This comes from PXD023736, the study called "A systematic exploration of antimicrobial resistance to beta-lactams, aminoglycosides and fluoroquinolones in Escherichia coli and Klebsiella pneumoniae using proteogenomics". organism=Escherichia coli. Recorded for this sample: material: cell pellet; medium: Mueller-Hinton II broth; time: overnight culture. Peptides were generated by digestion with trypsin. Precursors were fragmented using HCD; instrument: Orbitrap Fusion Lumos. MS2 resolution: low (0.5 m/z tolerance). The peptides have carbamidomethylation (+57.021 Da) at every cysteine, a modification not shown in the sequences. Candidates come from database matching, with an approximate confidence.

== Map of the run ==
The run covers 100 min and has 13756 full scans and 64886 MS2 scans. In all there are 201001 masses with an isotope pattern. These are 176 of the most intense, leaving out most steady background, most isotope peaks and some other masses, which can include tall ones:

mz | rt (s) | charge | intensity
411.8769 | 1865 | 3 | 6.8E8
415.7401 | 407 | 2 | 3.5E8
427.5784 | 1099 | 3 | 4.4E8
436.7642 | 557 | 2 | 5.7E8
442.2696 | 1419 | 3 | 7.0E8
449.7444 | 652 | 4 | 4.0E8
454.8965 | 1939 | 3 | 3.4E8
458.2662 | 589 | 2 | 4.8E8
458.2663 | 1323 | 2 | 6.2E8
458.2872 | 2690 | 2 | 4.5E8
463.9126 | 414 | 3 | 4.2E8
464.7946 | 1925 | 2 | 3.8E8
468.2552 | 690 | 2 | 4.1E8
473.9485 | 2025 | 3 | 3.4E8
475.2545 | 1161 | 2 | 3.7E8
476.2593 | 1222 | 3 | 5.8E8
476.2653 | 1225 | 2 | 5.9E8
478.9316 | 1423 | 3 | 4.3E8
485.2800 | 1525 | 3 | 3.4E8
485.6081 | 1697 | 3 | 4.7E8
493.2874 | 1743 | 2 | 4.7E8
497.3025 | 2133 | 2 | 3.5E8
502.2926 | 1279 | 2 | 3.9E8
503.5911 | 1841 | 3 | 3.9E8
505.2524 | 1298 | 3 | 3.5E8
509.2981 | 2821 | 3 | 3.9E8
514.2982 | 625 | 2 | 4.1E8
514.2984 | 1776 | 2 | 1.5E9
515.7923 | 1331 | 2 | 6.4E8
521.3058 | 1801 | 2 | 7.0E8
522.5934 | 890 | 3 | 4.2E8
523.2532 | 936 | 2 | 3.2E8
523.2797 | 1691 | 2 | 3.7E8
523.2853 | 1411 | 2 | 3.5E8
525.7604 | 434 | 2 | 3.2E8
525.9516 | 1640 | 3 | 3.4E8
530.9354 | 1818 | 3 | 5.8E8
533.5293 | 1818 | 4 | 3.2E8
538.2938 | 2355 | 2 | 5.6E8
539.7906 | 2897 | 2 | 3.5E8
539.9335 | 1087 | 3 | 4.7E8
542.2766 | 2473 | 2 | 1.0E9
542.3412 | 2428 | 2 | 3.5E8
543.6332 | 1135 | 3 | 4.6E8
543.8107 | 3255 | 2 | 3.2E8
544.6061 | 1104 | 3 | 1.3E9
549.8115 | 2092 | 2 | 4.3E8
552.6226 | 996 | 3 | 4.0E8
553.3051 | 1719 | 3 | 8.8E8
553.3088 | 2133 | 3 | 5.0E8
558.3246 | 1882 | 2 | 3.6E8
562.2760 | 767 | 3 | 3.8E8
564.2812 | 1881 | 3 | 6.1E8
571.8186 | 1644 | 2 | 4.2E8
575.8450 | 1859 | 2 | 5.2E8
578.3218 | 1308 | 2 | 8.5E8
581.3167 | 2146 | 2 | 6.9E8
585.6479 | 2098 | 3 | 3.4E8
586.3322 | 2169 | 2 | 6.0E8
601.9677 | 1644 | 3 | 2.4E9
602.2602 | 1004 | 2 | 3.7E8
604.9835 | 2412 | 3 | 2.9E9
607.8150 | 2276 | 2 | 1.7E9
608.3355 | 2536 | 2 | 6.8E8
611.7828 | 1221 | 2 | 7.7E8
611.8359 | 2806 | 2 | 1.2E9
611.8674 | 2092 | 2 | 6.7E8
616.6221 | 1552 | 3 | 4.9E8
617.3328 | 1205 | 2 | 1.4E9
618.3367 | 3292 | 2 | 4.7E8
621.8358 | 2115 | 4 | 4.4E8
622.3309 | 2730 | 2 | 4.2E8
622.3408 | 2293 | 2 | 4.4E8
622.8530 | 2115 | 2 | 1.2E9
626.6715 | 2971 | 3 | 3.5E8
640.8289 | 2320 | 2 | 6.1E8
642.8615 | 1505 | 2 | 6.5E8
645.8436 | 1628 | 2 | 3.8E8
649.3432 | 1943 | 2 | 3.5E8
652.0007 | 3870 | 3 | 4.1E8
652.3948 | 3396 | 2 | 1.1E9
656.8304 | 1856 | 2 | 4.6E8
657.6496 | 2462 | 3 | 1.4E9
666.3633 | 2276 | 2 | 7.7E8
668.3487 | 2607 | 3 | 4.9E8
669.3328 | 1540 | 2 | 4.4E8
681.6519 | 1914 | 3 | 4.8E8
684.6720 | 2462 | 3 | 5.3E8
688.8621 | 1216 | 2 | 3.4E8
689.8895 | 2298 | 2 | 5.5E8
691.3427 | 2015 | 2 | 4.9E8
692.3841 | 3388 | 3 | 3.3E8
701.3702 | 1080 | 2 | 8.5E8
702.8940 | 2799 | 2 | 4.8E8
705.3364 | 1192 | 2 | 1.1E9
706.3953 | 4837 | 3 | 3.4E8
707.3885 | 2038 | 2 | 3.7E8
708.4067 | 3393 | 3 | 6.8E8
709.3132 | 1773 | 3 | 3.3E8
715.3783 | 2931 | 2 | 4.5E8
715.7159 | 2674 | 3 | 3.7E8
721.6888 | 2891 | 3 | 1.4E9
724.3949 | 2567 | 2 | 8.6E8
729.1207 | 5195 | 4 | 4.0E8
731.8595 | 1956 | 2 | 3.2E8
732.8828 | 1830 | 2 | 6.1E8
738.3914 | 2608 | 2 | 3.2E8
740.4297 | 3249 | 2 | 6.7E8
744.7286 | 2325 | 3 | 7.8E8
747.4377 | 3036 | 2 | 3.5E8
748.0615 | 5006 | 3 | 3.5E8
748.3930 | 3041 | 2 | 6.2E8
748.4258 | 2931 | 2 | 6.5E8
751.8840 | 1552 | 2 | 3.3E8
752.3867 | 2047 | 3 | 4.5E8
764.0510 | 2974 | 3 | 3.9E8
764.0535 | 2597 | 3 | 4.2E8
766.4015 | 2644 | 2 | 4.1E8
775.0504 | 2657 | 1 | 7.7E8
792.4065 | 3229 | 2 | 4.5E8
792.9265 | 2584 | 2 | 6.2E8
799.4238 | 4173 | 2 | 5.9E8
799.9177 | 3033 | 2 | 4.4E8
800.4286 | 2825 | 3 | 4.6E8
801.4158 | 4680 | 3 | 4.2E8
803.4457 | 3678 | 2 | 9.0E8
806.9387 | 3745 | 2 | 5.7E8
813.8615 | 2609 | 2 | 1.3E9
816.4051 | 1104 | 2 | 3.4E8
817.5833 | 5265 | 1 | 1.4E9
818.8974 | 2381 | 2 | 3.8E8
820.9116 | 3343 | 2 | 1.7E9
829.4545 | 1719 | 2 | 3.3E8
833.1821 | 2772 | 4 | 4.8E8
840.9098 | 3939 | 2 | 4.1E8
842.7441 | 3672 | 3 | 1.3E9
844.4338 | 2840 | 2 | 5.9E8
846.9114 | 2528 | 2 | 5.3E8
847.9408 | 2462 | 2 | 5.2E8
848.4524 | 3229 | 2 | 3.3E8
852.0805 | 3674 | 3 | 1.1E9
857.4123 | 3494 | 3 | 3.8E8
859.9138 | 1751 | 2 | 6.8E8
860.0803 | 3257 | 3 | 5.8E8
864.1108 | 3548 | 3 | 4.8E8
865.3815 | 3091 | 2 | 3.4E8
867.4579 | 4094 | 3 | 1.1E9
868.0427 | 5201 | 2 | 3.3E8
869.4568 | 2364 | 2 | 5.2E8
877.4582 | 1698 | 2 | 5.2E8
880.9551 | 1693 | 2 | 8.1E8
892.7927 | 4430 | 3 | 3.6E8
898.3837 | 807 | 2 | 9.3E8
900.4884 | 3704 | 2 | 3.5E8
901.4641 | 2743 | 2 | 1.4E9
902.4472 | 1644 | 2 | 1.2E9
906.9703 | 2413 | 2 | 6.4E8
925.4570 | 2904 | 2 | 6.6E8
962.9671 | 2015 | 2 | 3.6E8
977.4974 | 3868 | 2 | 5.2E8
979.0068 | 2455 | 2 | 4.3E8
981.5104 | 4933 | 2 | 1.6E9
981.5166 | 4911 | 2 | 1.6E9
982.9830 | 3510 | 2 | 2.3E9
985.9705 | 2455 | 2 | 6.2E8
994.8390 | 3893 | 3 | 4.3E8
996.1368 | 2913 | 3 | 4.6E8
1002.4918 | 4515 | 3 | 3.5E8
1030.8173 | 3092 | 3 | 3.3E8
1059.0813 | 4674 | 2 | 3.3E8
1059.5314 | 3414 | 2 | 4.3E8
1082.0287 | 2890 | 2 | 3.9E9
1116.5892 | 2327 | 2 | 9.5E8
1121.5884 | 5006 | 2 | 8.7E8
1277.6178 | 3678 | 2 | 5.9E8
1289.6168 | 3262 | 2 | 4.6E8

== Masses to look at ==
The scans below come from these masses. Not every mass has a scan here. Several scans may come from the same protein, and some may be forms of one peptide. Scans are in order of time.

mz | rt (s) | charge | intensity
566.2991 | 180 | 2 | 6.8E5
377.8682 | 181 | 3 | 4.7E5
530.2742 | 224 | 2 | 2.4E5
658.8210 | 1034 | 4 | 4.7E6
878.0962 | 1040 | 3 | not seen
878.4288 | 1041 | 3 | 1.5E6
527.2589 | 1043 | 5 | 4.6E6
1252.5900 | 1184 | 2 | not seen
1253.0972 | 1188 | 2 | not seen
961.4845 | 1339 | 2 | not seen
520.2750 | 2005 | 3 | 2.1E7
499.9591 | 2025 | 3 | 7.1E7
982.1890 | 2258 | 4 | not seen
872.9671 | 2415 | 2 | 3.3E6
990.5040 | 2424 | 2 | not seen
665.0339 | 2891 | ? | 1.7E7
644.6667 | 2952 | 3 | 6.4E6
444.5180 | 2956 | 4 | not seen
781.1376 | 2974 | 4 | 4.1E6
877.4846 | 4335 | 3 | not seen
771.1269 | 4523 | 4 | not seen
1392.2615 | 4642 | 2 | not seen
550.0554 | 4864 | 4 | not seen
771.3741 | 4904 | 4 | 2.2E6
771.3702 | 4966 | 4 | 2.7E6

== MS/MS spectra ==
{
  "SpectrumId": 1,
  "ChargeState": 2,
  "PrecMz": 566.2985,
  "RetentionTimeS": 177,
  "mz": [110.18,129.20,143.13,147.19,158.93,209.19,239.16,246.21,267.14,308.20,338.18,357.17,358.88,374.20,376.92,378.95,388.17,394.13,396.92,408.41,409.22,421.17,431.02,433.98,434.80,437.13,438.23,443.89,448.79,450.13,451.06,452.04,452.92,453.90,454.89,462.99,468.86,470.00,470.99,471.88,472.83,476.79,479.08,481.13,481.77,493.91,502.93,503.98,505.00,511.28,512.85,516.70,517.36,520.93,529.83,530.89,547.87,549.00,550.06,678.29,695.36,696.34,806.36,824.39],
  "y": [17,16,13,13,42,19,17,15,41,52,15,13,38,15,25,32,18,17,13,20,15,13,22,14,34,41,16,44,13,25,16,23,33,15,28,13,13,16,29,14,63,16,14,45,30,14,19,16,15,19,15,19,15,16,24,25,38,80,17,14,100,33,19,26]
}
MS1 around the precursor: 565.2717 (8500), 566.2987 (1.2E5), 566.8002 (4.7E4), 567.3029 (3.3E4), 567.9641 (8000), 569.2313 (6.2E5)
Likeliest peptide: VAHEPSHQVK
ID confidence: secure, 99%
Runners-up: none
From: Uncharacterized HTH-type transcriptional regulator YgbI (ygbI, P52598)
Assignments: Imm-H (110.18) | a2 (143.13) | y1 (147.19) | y2 (246.21) | b3 (308.20) | y3-NH3 (357.17) | y3 (374.20) | b4 (437.13) | b4 isotope (438.23) | b8++ (443.89) | y8++ (481.13) | y4 (511.28) | y6 (695.36) | y6 isotope (696.34) | y7 (824.39)

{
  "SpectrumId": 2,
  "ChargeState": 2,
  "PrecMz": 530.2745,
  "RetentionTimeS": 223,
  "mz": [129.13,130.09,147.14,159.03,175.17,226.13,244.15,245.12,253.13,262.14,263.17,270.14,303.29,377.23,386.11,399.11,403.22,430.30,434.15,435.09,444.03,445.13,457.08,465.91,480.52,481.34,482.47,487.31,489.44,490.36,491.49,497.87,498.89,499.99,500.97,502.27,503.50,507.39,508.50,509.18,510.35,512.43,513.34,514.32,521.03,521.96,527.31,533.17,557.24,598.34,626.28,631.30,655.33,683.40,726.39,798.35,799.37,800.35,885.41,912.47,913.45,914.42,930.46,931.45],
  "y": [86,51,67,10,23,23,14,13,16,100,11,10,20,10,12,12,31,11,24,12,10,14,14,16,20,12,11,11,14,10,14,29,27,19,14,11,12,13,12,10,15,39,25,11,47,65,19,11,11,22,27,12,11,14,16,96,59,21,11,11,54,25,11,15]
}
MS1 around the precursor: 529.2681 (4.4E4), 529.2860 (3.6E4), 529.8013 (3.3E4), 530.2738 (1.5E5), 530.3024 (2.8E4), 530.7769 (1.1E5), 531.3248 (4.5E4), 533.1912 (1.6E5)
Likeliest peptide: IREQVGDDK
ID confidence: secure, 99%
Runners-up: none
From: GMP synthase [glutamine-hydrolyzing] (guaA, P64295)
Assignments: y1-H2O (129.13) | y1 (147.14) | y2-H2O (244.15) | b2-NH3 (253.13) | y2 (262.14) | b2 (270.14) | y3 (377.23) | b3 (399.11) | y4 (434.15) | precursor-H2O++ (521.03) | b4 (527.31) | y5 (533.17) | b5 (626.28) | b6 (683.40) | b7 (798.35) | b7 isotope (799.37) | b8 (913.45) | b8 isotope (914.42)

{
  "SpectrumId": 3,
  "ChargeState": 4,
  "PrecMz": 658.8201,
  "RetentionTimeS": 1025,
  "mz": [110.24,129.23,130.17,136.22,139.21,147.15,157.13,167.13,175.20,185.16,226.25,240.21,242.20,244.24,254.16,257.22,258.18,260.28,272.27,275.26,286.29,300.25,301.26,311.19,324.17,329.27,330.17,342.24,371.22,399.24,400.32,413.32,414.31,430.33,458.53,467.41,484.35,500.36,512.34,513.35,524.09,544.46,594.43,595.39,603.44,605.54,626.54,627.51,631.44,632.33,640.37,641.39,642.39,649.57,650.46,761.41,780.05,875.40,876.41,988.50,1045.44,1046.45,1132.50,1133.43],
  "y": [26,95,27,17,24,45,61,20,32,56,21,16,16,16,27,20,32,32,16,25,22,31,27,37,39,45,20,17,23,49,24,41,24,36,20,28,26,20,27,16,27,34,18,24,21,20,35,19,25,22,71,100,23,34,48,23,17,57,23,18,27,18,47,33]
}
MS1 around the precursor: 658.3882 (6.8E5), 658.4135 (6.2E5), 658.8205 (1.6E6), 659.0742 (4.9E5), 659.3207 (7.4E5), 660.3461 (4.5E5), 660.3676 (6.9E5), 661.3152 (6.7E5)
Likeliest peptide: ADHPKPDSLISEHPTAQEAM(ox)DAKK
ID confidence: probable, 90%
Runners-up: none
From: Uncharacterized protein YaiA (yaiA, P0AAN7)
Assignments: Imm-H (110.24) | y1 (147.15) | y2-H2O (257.22) | y2 (275.26) | b3 (324.17) | b7 (761.41) | y14++ (780.05)

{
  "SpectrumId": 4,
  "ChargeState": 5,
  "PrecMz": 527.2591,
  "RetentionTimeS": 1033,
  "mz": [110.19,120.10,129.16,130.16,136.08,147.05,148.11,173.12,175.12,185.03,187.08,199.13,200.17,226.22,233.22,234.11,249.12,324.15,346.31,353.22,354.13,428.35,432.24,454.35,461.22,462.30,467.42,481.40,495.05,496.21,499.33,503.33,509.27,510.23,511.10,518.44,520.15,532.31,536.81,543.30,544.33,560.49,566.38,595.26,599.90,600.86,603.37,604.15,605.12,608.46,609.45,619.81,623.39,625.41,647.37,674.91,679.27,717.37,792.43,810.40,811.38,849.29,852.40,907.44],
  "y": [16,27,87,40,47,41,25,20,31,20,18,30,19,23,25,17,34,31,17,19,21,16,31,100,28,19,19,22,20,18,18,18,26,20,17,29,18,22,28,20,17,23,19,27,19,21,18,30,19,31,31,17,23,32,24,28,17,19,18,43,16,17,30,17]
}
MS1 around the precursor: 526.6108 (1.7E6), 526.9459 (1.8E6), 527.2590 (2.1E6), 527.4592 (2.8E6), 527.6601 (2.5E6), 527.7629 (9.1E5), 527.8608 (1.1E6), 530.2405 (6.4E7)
Likeliest peptide: ADHPKPDSLISEHPTAQEAM(ox)DAKK
ID confidence: secure, 99%
Runners-up: none
From: Uncharacterized protein YaiA (yaiA, P0AAN7)
Assignments: Imm-H (110.19) | y1-H2O (129.16) | y1 (147.05) | b2 (187.08) | b3 (324.15) | y3 (346.31) | y4 (461.22) | b9++ (481.40) | b5-NH3 (532.31) | y5 (608.46) | y6 (679.27)

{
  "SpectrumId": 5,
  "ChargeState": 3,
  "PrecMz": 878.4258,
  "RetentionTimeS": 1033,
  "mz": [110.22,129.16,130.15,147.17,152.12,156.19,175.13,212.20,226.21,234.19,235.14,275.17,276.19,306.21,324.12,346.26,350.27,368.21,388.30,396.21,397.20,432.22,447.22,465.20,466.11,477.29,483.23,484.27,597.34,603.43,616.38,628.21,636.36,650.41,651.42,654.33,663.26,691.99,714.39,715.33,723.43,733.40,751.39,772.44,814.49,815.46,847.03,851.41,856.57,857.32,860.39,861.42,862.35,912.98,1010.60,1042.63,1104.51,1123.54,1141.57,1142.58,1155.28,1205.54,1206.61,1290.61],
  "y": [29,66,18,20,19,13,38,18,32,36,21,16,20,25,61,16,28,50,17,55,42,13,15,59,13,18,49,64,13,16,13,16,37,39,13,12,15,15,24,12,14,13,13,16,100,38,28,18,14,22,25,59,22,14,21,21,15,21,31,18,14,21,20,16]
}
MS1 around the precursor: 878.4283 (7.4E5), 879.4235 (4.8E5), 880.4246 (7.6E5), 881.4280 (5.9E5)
Likeliest peptide: ADHPKPDSLISEHPTAQEAM(ox)DAKK as its M+1 isotope
ID confidence: probable, 90%
Runners-up: none
From: Uncharacterized protein YaiA (yaiA, P0AAN7)
Assignments: Imm-H (110.22) | y1-H2O (129.16) | y1 (147.17) | y2 (275.17) | b3-H2O (306.21) | b3 (324.12) | y3 (346.26) | b13++ (714.39) | a7 (733.40) | b17++ (912.98) | y19++ (1042.63) | y21++ (1155.28) | y11 (1205.54) | y11 isotope (1206.61) | b12 (1290.61)

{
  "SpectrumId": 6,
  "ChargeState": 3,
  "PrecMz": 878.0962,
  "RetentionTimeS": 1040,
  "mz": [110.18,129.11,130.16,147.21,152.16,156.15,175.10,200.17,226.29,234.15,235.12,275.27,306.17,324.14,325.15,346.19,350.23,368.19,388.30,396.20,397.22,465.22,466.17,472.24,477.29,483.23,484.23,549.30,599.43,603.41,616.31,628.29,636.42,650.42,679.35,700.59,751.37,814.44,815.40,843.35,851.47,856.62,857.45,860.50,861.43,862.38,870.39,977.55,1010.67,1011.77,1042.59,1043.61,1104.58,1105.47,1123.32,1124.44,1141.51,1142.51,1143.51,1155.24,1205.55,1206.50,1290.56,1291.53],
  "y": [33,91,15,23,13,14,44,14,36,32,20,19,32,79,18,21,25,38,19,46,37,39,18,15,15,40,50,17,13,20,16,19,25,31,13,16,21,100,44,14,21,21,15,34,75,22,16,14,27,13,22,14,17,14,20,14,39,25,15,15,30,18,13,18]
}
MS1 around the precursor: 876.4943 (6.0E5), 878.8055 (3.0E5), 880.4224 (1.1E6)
Same neutral mass as scan 4, in a different charge state and at about the same time. Shared peaks include that scan's b3, y1, y3 and y6.
Likeliest peptide: ADHPKPDSLISEHPTAQEAM(ox)DAKK
ID confidence: probable, 90%
Runners-up: none
From: Uncharacterized protein YaiA (yaiA, P0AAN7)
Assignments: Imm-H (110.18) | y1-H2O (129.11) | y1 (147.21) | y2 (275.27) | b3-H2O (306.17) | b3 (324.14) | y3 (346.19) | b5 (549.30) | b6-H2O (628.29) | y6 (679.35) | b18++ (977.55) | y19++ (1042.59) | y21++ (1155.24) | y11 (1205.55) | y11 isotope (1206.50) | b12 (1290.56)

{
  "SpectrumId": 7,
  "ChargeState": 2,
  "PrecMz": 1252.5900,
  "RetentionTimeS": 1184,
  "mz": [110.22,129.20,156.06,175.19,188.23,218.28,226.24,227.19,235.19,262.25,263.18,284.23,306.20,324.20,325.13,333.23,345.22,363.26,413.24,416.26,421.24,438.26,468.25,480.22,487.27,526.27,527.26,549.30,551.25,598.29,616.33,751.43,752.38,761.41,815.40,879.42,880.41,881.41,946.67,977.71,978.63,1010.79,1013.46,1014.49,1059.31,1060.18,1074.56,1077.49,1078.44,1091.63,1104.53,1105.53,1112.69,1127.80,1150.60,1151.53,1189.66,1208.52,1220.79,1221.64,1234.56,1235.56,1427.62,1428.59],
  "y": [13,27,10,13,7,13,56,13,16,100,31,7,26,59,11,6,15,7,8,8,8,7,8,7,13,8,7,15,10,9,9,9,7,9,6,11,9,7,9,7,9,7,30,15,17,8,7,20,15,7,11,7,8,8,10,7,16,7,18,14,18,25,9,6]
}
Compared with scan 4, this peptide measures about 128.09 Da lighter. The peaks in common include scan 4's b3. Shifted by that mass: that scan's y3 to 218.28 (y2 here), y4 to 333.23 (y3 here), y5 to 480.22 (y4 here), y6 to 551.25 (y5 here).
Likeliest peptide: ADHPKPDSLISEHPTAQEAM(ox)DAK
ID confidence: secure, 99%
Runners-up: none
From: Uncharacterized protein YaiA (yaiA, P0AAN7)
Assignments: Imm-H (110.22) | y1-H2O (129.20) | y2 (218.28) | b3-H2O (306.20) | b3 (324.20) | y3 (333.23) | b4 (421.24) | y4 (480.22) | b5 (549.30) | y5 (551.25) | b7 (761.41) | y8 (879.42) | b18++ (977.71) | y18++ (978.63) | b10 (1074.56) | y10 (1077.49) | y10 isotope (1078.44) | y21-H2O++ (1150.60) | b13 (1427.62) | b13 isotope (1428.59)

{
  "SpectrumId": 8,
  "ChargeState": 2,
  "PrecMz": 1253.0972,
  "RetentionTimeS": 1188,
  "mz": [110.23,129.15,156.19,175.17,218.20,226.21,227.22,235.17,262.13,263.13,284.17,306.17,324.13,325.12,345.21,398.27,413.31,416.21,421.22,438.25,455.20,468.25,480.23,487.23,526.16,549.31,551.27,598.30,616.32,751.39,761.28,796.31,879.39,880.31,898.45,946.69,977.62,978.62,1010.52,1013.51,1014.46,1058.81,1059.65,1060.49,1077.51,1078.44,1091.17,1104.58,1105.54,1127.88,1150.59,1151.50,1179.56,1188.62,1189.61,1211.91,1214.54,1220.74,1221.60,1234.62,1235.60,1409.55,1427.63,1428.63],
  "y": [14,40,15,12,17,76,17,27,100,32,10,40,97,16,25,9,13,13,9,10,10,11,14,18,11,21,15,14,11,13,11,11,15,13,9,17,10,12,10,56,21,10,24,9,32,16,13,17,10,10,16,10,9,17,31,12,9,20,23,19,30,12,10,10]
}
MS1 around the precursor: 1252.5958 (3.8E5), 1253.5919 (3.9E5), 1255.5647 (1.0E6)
Likeliest peptide: ADHPKPDSLISEHPTAQEAM(ox)DAK as its M+1 isotope
ID confidence: secure, 99%
Runners-up: none
From: Uncharacterized protein YaiA (yaiA, P0AAN7)
Assignments: Imm-H (110.23) | y1-H2O (129.15) | y2 (218.20) | b3-H2O (306.17) | b3 (324.13) | b4 (421.22) | y4 (480.23) | b5 (549.31) | y5 (551.27) | b7 (761.28) | y8 (879.39) | b18++ (977.62) | y18++ (978.62) | y10 (1077.51) | y10 isotope (1078.44) | y20++ (1091.17) | y11 (1214.54) | b13 (1427.63) | b13 isotope (1428.63)

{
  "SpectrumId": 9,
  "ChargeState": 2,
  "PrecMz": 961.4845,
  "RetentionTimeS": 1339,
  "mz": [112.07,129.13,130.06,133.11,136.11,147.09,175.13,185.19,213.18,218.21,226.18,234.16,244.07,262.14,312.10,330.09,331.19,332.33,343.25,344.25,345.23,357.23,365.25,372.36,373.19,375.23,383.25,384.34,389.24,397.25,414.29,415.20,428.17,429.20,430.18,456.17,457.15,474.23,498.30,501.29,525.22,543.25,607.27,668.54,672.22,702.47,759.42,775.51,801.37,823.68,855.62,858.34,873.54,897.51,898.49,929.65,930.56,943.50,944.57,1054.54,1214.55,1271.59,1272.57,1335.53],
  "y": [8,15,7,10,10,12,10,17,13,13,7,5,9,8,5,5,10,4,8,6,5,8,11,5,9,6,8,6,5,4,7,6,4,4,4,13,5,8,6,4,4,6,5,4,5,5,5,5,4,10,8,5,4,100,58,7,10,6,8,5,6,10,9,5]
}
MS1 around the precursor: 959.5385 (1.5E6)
Likeliest peptide: IVCTIGPKTESEEM(ox)LAK
ID confidence: secure, 99%
Runners-up: none
From: Pyruvate kinase I (pykF, P0AD62)
Assignments: y1-H2O (129.13) | y1 (147.09) | a2 (185.19) | b2 (213.18) | y2 (218.21) | y3 (331.19) | b3 (373.19) | b4-H2O (456.17) | b4-H2O isotope (457.15) | b4 (474.23) | y5 (607.27) | y12++ (668.54) | y14++ (775.51) | y15++ (855.62)

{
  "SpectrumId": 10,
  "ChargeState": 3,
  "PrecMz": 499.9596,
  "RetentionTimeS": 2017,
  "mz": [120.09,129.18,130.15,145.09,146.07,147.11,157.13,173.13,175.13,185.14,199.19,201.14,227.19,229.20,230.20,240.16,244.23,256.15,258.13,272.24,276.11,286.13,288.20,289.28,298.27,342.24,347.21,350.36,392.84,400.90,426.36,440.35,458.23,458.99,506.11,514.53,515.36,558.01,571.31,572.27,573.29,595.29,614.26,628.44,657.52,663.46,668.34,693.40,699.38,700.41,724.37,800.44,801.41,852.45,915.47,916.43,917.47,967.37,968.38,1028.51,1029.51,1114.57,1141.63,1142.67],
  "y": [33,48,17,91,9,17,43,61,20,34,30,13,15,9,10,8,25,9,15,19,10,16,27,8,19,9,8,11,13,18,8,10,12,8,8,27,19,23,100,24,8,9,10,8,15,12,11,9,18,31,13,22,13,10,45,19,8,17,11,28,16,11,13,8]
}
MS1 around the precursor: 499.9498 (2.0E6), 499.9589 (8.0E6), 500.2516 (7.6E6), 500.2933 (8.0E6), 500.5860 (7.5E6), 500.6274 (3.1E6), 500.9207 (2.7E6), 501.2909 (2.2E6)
Likeliest peptide: TAAILLDTKGPEIR
ID confidence: secure, 99%
Runners-up: none
From: Pyruvate kinase I (pykF, P0AD62)
Assignments: a2 (145.09) | y1-H2O (157.13) | b2 (173.13) | y1 (175.13) | b3 (244.23) | y5++ (286.13) | y2 (288.20) | y7++ (400.90) | y8++ (458.23) | y5 (571.31) | y5 isotope (572.27) | y12++ (663.46) | y6 (699.38) | y7 (800.44) | y7 isotope (801.41) | y8 (915.47) | y8 isotope (916.43) | y9 (1028.51) | y9 isotope (1029.51) | y10 (1141.63) | y10 isotope (1142.67)

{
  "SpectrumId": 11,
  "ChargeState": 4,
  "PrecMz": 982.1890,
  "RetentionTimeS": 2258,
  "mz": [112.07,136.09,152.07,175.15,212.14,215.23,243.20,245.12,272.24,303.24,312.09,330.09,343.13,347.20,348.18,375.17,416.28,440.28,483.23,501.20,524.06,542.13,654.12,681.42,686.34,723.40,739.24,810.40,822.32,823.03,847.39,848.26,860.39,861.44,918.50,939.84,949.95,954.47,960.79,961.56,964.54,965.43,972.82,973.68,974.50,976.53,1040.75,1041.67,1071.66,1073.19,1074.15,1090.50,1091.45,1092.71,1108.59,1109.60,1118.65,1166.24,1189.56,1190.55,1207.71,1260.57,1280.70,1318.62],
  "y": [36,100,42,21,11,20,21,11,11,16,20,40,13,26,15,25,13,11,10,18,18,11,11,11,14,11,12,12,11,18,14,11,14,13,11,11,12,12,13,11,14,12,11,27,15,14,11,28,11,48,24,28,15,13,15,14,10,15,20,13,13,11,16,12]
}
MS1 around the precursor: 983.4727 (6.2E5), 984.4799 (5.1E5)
Likeliest peptide: LEYDEPGSSGDANIM(ox)DAPEM(ox)QPHEGAAGTLEQHLQR
ID confidence: probable, 90%
Runners-up: none
From: Uncharacterized protein YhfK (yhfK, P45537)
Assignments: Imm-Y (136.09) | y2++ (152.07) | y1 (175.15) | a2 (215.23) | b2 (243.20) | y2 (303.24) | y3 (416.28) | y5 (681.42) | y6 (810.40) | b18++ (939.84) | y29+++ (1041.67) | y19++ (1073.19) | y20++ (1108.59) | y21++ (1166.24) | y12 (1280.70) | b13-NH3 (1318.62)

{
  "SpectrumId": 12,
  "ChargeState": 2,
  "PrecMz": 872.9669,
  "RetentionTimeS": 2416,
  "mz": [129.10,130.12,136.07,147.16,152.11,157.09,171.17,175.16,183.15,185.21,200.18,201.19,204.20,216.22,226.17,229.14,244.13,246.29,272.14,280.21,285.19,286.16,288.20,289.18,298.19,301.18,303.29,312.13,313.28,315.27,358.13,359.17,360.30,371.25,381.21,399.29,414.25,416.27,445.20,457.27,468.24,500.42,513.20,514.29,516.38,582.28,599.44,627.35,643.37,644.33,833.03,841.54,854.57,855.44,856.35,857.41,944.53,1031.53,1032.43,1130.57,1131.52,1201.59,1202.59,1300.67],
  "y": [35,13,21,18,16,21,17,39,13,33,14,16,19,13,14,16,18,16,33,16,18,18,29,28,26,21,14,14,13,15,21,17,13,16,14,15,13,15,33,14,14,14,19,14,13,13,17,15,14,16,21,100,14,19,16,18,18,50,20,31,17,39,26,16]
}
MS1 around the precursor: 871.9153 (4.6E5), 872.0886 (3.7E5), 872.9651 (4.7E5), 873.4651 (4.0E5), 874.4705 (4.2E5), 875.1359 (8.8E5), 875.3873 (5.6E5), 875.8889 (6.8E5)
Likeliest peptide: SPLM(ox)VAVSSGGTSPVLAR
ID confidence: secure, 99%
Runners-up: none
From: Siroheme synthase (cysG, P0AEA9)
Assignments: a2 or y1-H2O (157.09) | y1 (175.16) | b2 (185.21) | y2-NH3 (229.14) | y2 (246.29) | b3-H2O (280.21) | b3 (298.19) | b4 (445.20) | y11++ or a5 (516.38) | y9 (857.41) | y10 (944.53) | y11 (1031.53) | y11 isotope (1032.43) | y12 (1130.57) | y12 isotope (1131.52) | y13 (1201.59) | y13 isotope (1202.59) | y14 (1300.67)

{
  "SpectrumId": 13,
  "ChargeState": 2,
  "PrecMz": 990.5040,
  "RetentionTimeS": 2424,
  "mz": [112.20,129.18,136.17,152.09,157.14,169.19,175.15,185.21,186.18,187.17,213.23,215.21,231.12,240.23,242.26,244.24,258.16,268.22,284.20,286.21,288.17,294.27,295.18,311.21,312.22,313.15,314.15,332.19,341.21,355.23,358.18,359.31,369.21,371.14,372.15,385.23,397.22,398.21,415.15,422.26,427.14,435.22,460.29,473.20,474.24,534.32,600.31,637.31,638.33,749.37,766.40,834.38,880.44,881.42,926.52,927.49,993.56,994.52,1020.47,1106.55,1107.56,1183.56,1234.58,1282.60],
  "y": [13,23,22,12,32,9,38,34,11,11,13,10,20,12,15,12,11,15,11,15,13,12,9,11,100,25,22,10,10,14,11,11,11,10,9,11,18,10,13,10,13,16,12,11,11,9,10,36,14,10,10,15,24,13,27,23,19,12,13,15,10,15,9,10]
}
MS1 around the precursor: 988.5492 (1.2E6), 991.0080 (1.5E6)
Likeliest peptide: AITETTEQLINEPLDHR
ID confidence: secure, 99%
Runners-up: none
From: Siroheme synthase (cysG, P0AEA9)
Assignments: a2 or y1-H2O (157.14) | y1 (175.15) | b2 (185.21) | a3 (258.16) | b3-H2O (268.22) | b3 (286.21) | y2-H2O (294.27) | y2 (312.22) | b4-H2O (397.22) | b4 (415.15) | y3 (427.14) | y5 (637.31) | y5 isotope (638.33) | y6-NH3 (749.37) | y6 (766.40) | y7 (880.44) | y7 isotope (881.42) | y8 (993.56) | y8 isotope (994.52) | y9 (1106.55) | y9 isotope (1107.56) | y10 (1234.58)

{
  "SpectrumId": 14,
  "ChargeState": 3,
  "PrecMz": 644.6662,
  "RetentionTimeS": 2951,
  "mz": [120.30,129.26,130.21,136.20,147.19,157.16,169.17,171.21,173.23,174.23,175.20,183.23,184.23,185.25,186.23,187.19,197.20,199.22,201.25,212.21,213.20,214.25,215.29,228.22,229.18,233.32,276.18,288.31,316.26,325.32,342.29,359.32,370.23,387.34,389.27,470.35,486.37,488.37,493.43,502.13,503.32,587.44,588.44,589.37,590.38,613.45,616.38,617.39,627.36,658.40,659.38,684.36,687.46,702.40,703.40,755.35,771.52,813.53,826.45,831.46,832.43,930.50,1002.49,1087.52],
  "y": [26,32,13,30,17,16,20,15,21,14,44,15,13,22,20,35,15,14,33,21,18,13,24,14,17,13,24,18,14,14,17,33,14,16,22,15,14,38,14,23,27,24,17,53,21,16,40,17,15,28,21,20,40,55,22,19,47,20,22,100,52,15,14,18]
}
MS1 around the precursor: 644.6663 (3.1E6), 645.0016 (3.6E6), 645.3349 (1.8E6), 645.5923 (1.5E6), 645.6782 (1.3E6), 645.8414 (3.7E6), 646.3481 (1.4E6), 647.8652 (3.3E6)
Likeliest peptide: M(ox)QLNITGNNVEITEALR
ID confidence: secure, 99%
Runners-up: none
From: Ribosome hibernation promoting factor (hpf, P0AFX2)
Assignments: y1-H2O (157.16) | y1 (175.20) | b2 (276.18) | y2 (288.31) | y3-NH3 (342.29) | y3 (359.32) | b3 (389.27) | y4-H2O (470.35) | y4 (488.37) | b9++ (502.13) | b4 (503.32) | y5 (589.37) | y5 isotope (590.38) | b5 (616.38) | b5 isotope (617.39) | y6 (702.40) | y6 isotope (703.40) | y7-H2O (813.53) | y7 (831.46) | y7 isotope (832.43) | y8 (930.50) | b9 (1002.49)

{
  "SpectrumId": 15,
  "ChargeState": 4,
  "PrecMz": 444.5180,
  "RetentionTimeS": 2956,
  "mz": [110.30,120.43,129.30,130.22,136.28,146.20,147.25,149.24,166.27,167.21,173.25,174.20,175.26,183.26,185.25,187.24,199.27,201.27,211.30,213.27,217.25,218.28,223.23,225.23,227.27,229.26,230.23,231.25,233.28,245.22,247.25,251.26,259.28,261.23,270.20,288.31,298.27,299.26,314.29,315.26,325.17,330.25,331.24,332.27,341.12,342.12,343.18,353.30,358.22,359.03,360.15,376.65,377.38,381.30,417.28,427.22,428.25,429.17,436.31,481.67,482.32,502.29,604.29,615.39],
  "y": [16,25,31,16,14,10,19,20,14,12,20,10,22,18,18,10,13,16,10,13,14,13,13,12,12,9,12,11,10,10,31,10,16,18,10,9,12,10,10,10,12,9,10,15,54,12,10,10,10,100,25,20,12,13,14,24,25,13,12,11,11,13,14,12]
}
Likeliest peptide: EKLESLLPLHLGQVAK
ID confidence: secure, 99%
Runners-up: none
From: Siroheme synthase (cysG, P0AEA9)
Assignments: y1-H2O or b2++ (129.30) | y1 (147.25) | y5 (502.29) | y6 (615.39)

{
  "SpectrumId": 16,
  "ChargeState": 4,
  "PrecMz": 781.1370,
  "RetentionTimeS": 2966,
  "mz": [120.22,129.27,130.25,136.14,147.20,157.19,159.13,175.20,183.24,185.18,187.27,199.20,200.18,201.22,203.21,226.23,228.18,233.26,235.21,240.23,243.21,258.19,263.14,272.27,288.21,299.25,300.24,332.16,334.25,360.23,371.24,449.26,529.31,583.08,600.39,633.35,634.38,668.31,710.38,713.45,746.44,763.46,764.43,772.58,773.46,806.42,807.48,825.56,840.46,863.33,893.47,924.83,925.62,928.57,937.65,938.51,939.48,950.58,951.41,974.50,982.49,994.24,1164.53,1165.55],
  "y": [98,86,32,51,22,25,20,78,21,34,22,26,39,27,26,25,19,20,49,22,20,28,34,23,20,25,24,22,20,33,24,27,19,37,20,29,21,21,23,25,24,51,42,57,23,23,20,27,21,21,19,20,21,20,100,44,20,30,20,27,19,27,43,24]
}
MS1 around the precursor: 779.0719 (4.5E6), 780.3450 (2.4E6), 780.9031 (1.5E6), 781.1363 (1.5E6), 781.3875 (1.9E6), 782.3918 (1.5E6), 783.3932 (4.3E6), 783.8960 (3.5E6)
Likeliest peptide: DSFDALASAEKLPYSKPHPQVYLDCAAK
ID confidence: probable, 90%
Runners-up: none
From: Hexitol phosphatase B (hxpB, Q7ADF8)
Assignments: Imm-F (120.22) | Imm-Y (136.14) | y1 (147.20) | a2 (175.20) | y2-H2O (200.18) | b2 (203.21) | b3-H2O (332.16) | y4 (449.26) | y10++ (583.08) | y20+++ (772.58) | y7 (840.46) | y16-H2O++ (928.57) | y16++ (937.65) | y17++ (994.24) | y10 (1164.53) | y10 isotope (1165.55)

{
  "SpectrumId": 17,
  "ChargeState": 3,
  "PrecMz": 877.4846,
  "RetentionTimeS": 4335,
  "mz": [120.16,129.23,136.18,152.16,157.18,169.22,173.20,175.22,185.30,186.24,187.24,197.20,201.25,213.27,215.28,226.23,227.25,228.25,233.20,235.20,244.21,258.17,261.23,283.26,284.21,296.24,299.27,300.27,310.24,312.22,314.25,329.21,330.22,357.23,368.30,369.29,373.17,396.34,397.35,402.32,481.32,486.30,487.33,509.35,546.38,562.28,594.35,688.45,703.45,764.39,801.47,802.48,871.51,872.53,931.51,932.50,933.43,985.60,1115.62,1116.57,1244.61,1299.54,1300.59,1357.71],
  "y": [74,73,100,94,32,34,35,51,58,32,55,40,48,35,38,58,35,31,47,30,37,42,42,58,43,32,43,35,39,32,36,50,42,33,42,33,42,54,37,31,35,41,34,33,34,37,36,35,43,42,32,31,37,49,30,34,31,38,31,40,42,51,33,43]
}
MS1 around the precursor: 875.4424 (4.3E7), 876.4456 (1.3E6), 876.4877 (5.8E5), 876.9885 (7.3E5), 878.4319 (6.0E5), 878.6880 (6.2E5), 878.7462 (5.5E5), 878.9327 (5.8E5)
Likeliest peptide: APHQGAPIVIDQPSSFLAISDLVVR
ID confidence: probable, 90%
Runners-up: none
From: Cellulose biosynthesis protein BcsG (bcsG, A0A0H3JIH9)
Assignments: Imm-F (120.16) | b2 (169.22) | y1 (175.22) | y3 (373.17) | y4 (486.30) | b6 (562.28) | y6 (688.45) | y7 (801.47) | y8 (872.53) | y9 (985.60)

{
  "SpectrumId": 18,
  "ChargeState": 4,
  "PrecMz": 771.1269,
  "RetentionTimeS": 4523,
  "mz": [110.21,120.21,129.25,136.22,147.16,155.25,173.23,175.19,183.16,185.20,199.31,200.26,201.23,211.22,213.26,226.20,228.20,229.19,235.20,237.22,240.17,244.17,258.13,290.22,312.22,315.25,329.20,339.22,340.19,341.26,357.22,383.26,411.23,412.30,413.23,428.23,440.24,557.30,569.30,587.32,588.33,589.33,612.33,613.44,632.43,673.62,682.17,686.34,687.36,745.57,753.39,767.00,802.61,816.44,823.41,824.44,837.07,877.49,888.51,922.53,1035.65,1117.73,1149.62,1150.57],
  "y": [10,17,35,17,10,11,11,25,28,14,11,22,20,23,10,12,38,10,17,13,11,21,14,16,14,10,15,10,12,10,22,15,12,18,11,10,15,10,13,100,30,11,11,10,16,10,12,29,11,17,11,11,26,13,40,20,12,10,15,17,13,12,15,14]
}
Likeliest peptide: LNEAEQVLDM(ox)FGDHFGLNIVHVPAEDR
ID confidence: secure, 99%
Runners-up: none
From: GMP synthase [glutamine-hydrolyzing] (guaA, P64295)
Assignments: Imm-H (110.21) | Imm-F (120.21) | y1 (175.19) | a2 (200.26) | b2 (228.20) | y2 (290.22) | a3 (329.20) | b3-H2O (339.22) | b3-NH3 (340.19) | b3 (357.22) | b4-NH3 (411.23) | y7++ (412.30) | b4 (428.23) | b5 (557.30) | y5-H2O (569.30) | y5 (587.32) | y5 isotope (588.33) | y6 (686.34) | y6 isotope (687.36) | y14++ (802.61) | y7 (823.41) | y7 isotope (824.44) | y16++ or b24+++ (888.51) | y8 (922.53) | y9 or y18++ (1035.65) | y10 (1149.62) | y10 isotope (1150.57)

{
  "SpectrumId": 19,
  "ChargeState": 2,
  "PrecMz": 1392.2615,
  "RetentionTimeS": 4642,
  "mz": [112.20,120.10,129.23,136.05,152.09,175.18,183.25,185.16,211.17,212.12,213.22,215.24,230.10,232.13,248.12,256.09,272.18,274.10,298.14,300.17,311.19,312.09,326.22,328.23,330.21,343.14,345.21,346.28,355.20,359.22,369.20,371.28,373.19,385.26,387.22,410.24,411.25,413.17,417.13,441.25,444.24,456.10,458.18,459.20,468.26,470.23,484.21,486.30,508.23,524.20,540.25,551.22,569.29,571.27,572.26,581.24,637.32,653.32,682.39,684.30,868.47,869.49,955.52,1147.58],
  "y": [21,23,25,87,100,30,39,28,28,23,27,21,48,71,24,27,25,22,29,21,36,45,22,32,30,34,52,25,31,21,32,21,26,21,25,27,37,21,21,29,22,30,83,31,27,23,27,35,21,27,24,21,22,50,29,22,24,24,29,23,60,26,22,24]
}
Likeliest peptide: VIDGTLTQLGELAQQM(ox)NSPSLIIIGR
ID confidence: probable, 90%
Runners-up: none
From: Siroheme synthase (cysG, P0AEA9)
Assignments: y1 (175.18) | a2 (185.16) | b2 (213.22) | y2 (232.13) | a3 (300.17) | b3 (328.23) | y3 (345.21) | b4 (385.26) | y4-NH3 (441.25) | y4 (458.18) | y4 isotope (459.20) | b5-H2O (468.26) | b5 (486.30) | y5 (571.27) | b6-H2O (581.24) | b7-H2O (682.39) | y6 (684.30) | y8 (868.47) | y8 isotope (869.49) | y9 (955.52)

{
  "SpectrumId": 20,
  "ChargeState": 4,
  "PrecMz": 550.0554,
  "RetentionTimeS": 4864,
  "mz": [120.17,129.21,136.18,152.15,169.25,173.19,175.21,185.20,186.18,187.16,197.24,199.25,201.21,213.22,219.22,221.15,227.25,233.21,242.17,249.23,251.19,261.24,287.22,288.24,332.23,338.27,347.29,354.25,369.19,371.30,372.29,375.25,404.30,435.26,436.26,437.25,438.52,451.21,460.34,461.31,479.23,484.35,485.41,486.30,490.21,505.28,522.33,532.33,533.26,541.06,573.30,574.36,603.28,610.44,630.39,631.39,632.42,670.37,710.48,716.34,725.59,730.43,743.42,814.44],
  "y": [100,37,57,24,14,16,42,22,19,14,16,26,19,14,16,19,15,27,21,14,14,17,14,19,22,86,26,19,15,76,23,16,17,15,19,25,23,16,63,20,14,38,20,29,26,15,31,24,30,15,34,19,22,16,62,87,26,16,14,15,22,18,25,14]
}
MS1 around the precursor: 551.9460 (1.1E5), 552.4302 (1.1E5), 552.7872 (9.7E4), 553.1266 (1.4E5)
Likeliest peptide: KADLYDKVSQAFTVFLPVR
ID confidence: probable, 90%
Runners-up: none
From: GMP synthase [glutamine-hydrolyzing] (guaA, P64295)
Assignments: Imm-F (120.17) | Imm-Y (136.18) | y1 (175.21) | y3 (371.30) | y3 isotope (372.29) | y4 (484.35) | b5-H2O (573.30) | b11++ (610.44) | y5 (631.39) | y5 isotope (632.42) | y6 (730.43)

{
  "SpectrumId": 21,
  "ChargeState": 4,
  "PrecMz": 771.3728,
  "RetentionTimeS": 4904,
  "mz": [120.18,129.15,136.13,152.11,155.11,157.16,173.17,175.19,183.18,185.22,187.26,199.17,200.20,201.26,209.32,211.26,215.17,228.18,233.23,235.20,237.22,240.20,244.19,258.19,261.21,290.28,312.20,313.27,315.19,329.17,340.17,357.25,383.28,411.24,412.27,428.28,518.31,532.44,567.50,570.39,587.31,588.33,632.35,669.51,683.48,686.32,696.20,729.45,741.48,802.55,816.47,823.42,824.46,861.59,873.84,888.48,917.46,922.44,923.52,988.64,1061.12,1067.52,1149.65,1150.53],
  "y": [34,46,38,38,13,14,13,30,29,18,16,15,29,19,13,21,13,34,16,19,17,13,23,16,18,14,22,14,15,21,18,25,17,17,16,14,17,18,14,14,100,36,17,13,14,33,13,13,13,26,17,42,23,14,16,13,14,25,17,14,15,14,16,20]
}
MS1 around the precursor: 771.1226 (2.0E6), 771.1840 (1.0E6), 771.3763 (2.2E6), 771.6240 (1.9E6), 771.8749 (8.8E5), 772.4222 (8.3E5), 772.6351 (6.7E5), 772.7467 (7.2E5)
Likeliest peptide: LNEAEQVLDM(ox)FGDHFGLNIVHVPAEDR as its M+1 isotope
ID confidence: favoured, 65%
Runners-up: LNEAEQVLDM(ox)FGDHFGLN(deam)IVHVPAEDR (outside chance, 10%); LNEAEQ(deam)VLDM(ox)FGDHFGLNIVHVPAEDR (outside chance, 5%)
From: GMP synthase [glutamine-hydrolyzing] (guaA, P64295)
Assignments under the best match: Imm-F (120.18) | y1-H2O (157.16) | y1 (175.19) | a2 (200.20) | b2 (228.18) | y2 (290.28) | a3 (329.17) | b3-NH3 (340.17) | b3 (357.25) | b4-NH3 (411.24) | b4 (428.28) | y9++ (518.31) | y5 (587.31) | y5 isotope (588.33) | y6 (686.32) | y14++ (802.55) | y7 (823.42) | y7 isotope (824.46) | y16++ or b24+++ (888.48) | y8 (922.44) | y8 isotope (923.52) | y10 (1149.65)

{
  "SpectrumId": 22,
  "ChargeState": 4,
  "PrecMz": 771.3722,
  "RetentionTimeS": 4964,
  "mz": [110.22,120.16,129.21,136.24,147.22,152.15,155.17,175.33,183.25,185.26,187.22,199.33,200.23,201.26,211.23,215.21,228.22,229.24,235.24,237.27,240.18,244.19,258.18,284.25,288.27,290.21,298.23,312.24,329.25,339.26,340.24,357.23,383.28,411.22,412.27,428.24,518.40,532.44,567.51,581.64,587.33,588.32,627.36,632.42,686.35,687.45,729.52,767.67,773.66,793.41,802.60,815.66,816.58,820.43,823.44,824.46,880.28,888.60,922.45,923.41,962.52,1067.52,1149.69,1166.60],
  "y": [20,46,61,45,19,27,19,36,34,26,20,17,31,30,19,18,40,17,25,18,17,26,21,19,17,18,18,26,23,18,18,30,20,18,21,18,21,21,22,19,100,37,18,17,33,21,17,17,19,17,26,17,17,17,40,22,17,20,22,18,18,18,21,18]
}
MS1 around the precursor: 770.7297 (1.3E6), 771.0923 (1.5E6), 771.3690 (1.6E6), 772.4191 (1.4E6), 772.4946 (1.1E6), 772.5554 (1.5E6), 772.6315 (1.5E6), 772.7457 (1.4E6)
Likeliest peptide: LNEAEQVLDM(ox)FGDHFGLNIVHVPAEDR as its M+1 isotope
ID confidence: uncertain, 40%
Runners-up: LNEAEQVLDM(ox)FGDHFGLN(deam)IVHVPAEDR (outside chance, 30%); LNEAEQ(deam)VLDM(ox)FGDHFGLNIVHVPAEDR (outside chance, 5%)
From: GMP synthase [glutamine-hydrolyzing] (guaA, P64295), if the peptide is right
Assignments under the best match: Imm-H (110.22) | Imm-F (120.16) | y1 (175.33) | a2 (200.23) | b2 (228.22) | y2 (290.21) | a3 (329.25) | b3-H2O (339.26) | b3 (357.23) | b4-NH3 (411.22) | y7++ (412.27) | b4 (428.24) | y9++ (518.40) | y5 (587.33) | y5 isotope (588.32) | y6 (686.35) | y14++ (802.60) | y7 (823.44) | y7 isotope (824.46) | y16++ (888.60) | y8 (922.45) | y10 (1149.69)

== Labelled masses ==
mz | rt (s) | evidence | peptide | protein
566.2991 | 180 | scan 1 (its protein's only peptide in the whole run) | VAHEPSHQVK | ygbI (rests on one peptide)
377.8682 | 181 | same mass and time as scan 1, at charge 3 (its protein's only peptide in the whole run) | VAHEPSHQVK | ygbI (rests on one peptide)
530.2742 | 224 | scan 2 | IREQVGDDK | guaA
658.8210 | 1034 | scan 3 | ADHPKPDSLISEHPTAQEAM(ox)DAKK | yaiA
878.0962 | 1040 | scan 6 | ADHPKPDSLISEHPTAQEAM(ox)DAKK | yaiA
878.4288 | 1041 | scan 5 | ADHPKPDSLISEHPTAQEAM(ox)DAKK as its M+1 isotope | yaiA
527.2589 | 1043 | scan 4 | ADHPKPDSLISEHPTAQEAM(ox)DAKK | yaiA
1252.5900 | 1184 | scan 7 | ADHPKPDSLISEHPTAQEAM(ox)DAK | yaiA
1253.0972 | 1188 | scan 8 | ADHPKPDSLISEHPTAQEAM(ox)DAK as its M+1 isotope | yaiA
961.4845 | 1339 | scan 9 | IVCTIGPKTESEEM(ox)LAK | pykF
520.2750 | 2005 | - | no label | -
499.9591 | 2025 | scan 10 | TAAILLDTKGPEIR | pykF
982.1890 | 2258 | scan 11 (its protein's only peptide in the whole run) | LEYDEPGSSGDANIM(ox)DAPEM(ox)QPHEGAAGTLEQHLQR | yhfK (rests on one peptide)
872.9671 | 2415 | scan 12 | SPLM(ox)VAVSSGGTSPVLAR | cysG
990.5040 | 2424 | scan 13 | AITETTEQLINEPLDHR | cysG
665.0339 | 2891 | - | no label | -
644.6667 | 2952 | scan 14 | M(ox)QLNITGNNVEITEALR | hpf
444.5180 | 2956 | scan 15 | EKLESLLPLHLGQVAK | cysG
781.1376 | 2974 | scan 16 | DSFDALASAEKLPYSKPHPQVYLDCAAK | hxpB
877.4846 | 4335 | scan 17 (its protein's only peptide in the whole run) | APHQGAPIVIDQPSSFLAISDLVVR | bcsG (rests on one peptide)
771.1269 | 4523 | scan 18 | LNEAEQVLDM(ox)FGDHFGLNIVHVPAEDR | guaA
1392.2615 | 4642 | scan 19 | VIDGTLTQLGELAQQM(ox)NSPSLIIIGR | cysG
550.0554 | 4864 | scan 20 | KADLYDKVSQAFTVFLPVR | guaA
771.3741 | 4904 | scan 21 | LNEAEQVLDM(ox)FGDHFGLNIVHVPAEDR as its M+1 isotope (modification uncertain) | guaA
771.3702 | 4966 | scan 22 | LNEAEQVLDM(ox)FGDHFGLNIVHVPAEDR as its M+1 isotope (only a guess) | guaA, if the peptide is right

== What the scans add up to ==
- Scans 2, 18, 20 and 21: 3 peptides of GMP synthase [glutamine-hydrolyzing] (guaA, P64295). These scans cover residues 221-229, 267-293 and 437-455 of its 525 residues. Scan 22 may belong here too.
- Scans 3, 4, 5, 6, 7 and 8: 2 peptides of Uncharacterized protein YaiA (yaiA, P0AAN7). These scans cover residues 32-55 of its 63 residues.
- Scans 9 and 10: 2 peptides of Pyruvate kinase I (pykF, P0AD62). These scans cover residues 6-22 and 60-73 of its 470 residues.
- Scans 12, 13, 15 and 19: 4 peptides of Siroheme synthase (cysG, P0AEA9). These scans cover residues 120-137, 141-156, 199-215 and 418-443 of its 457 residues.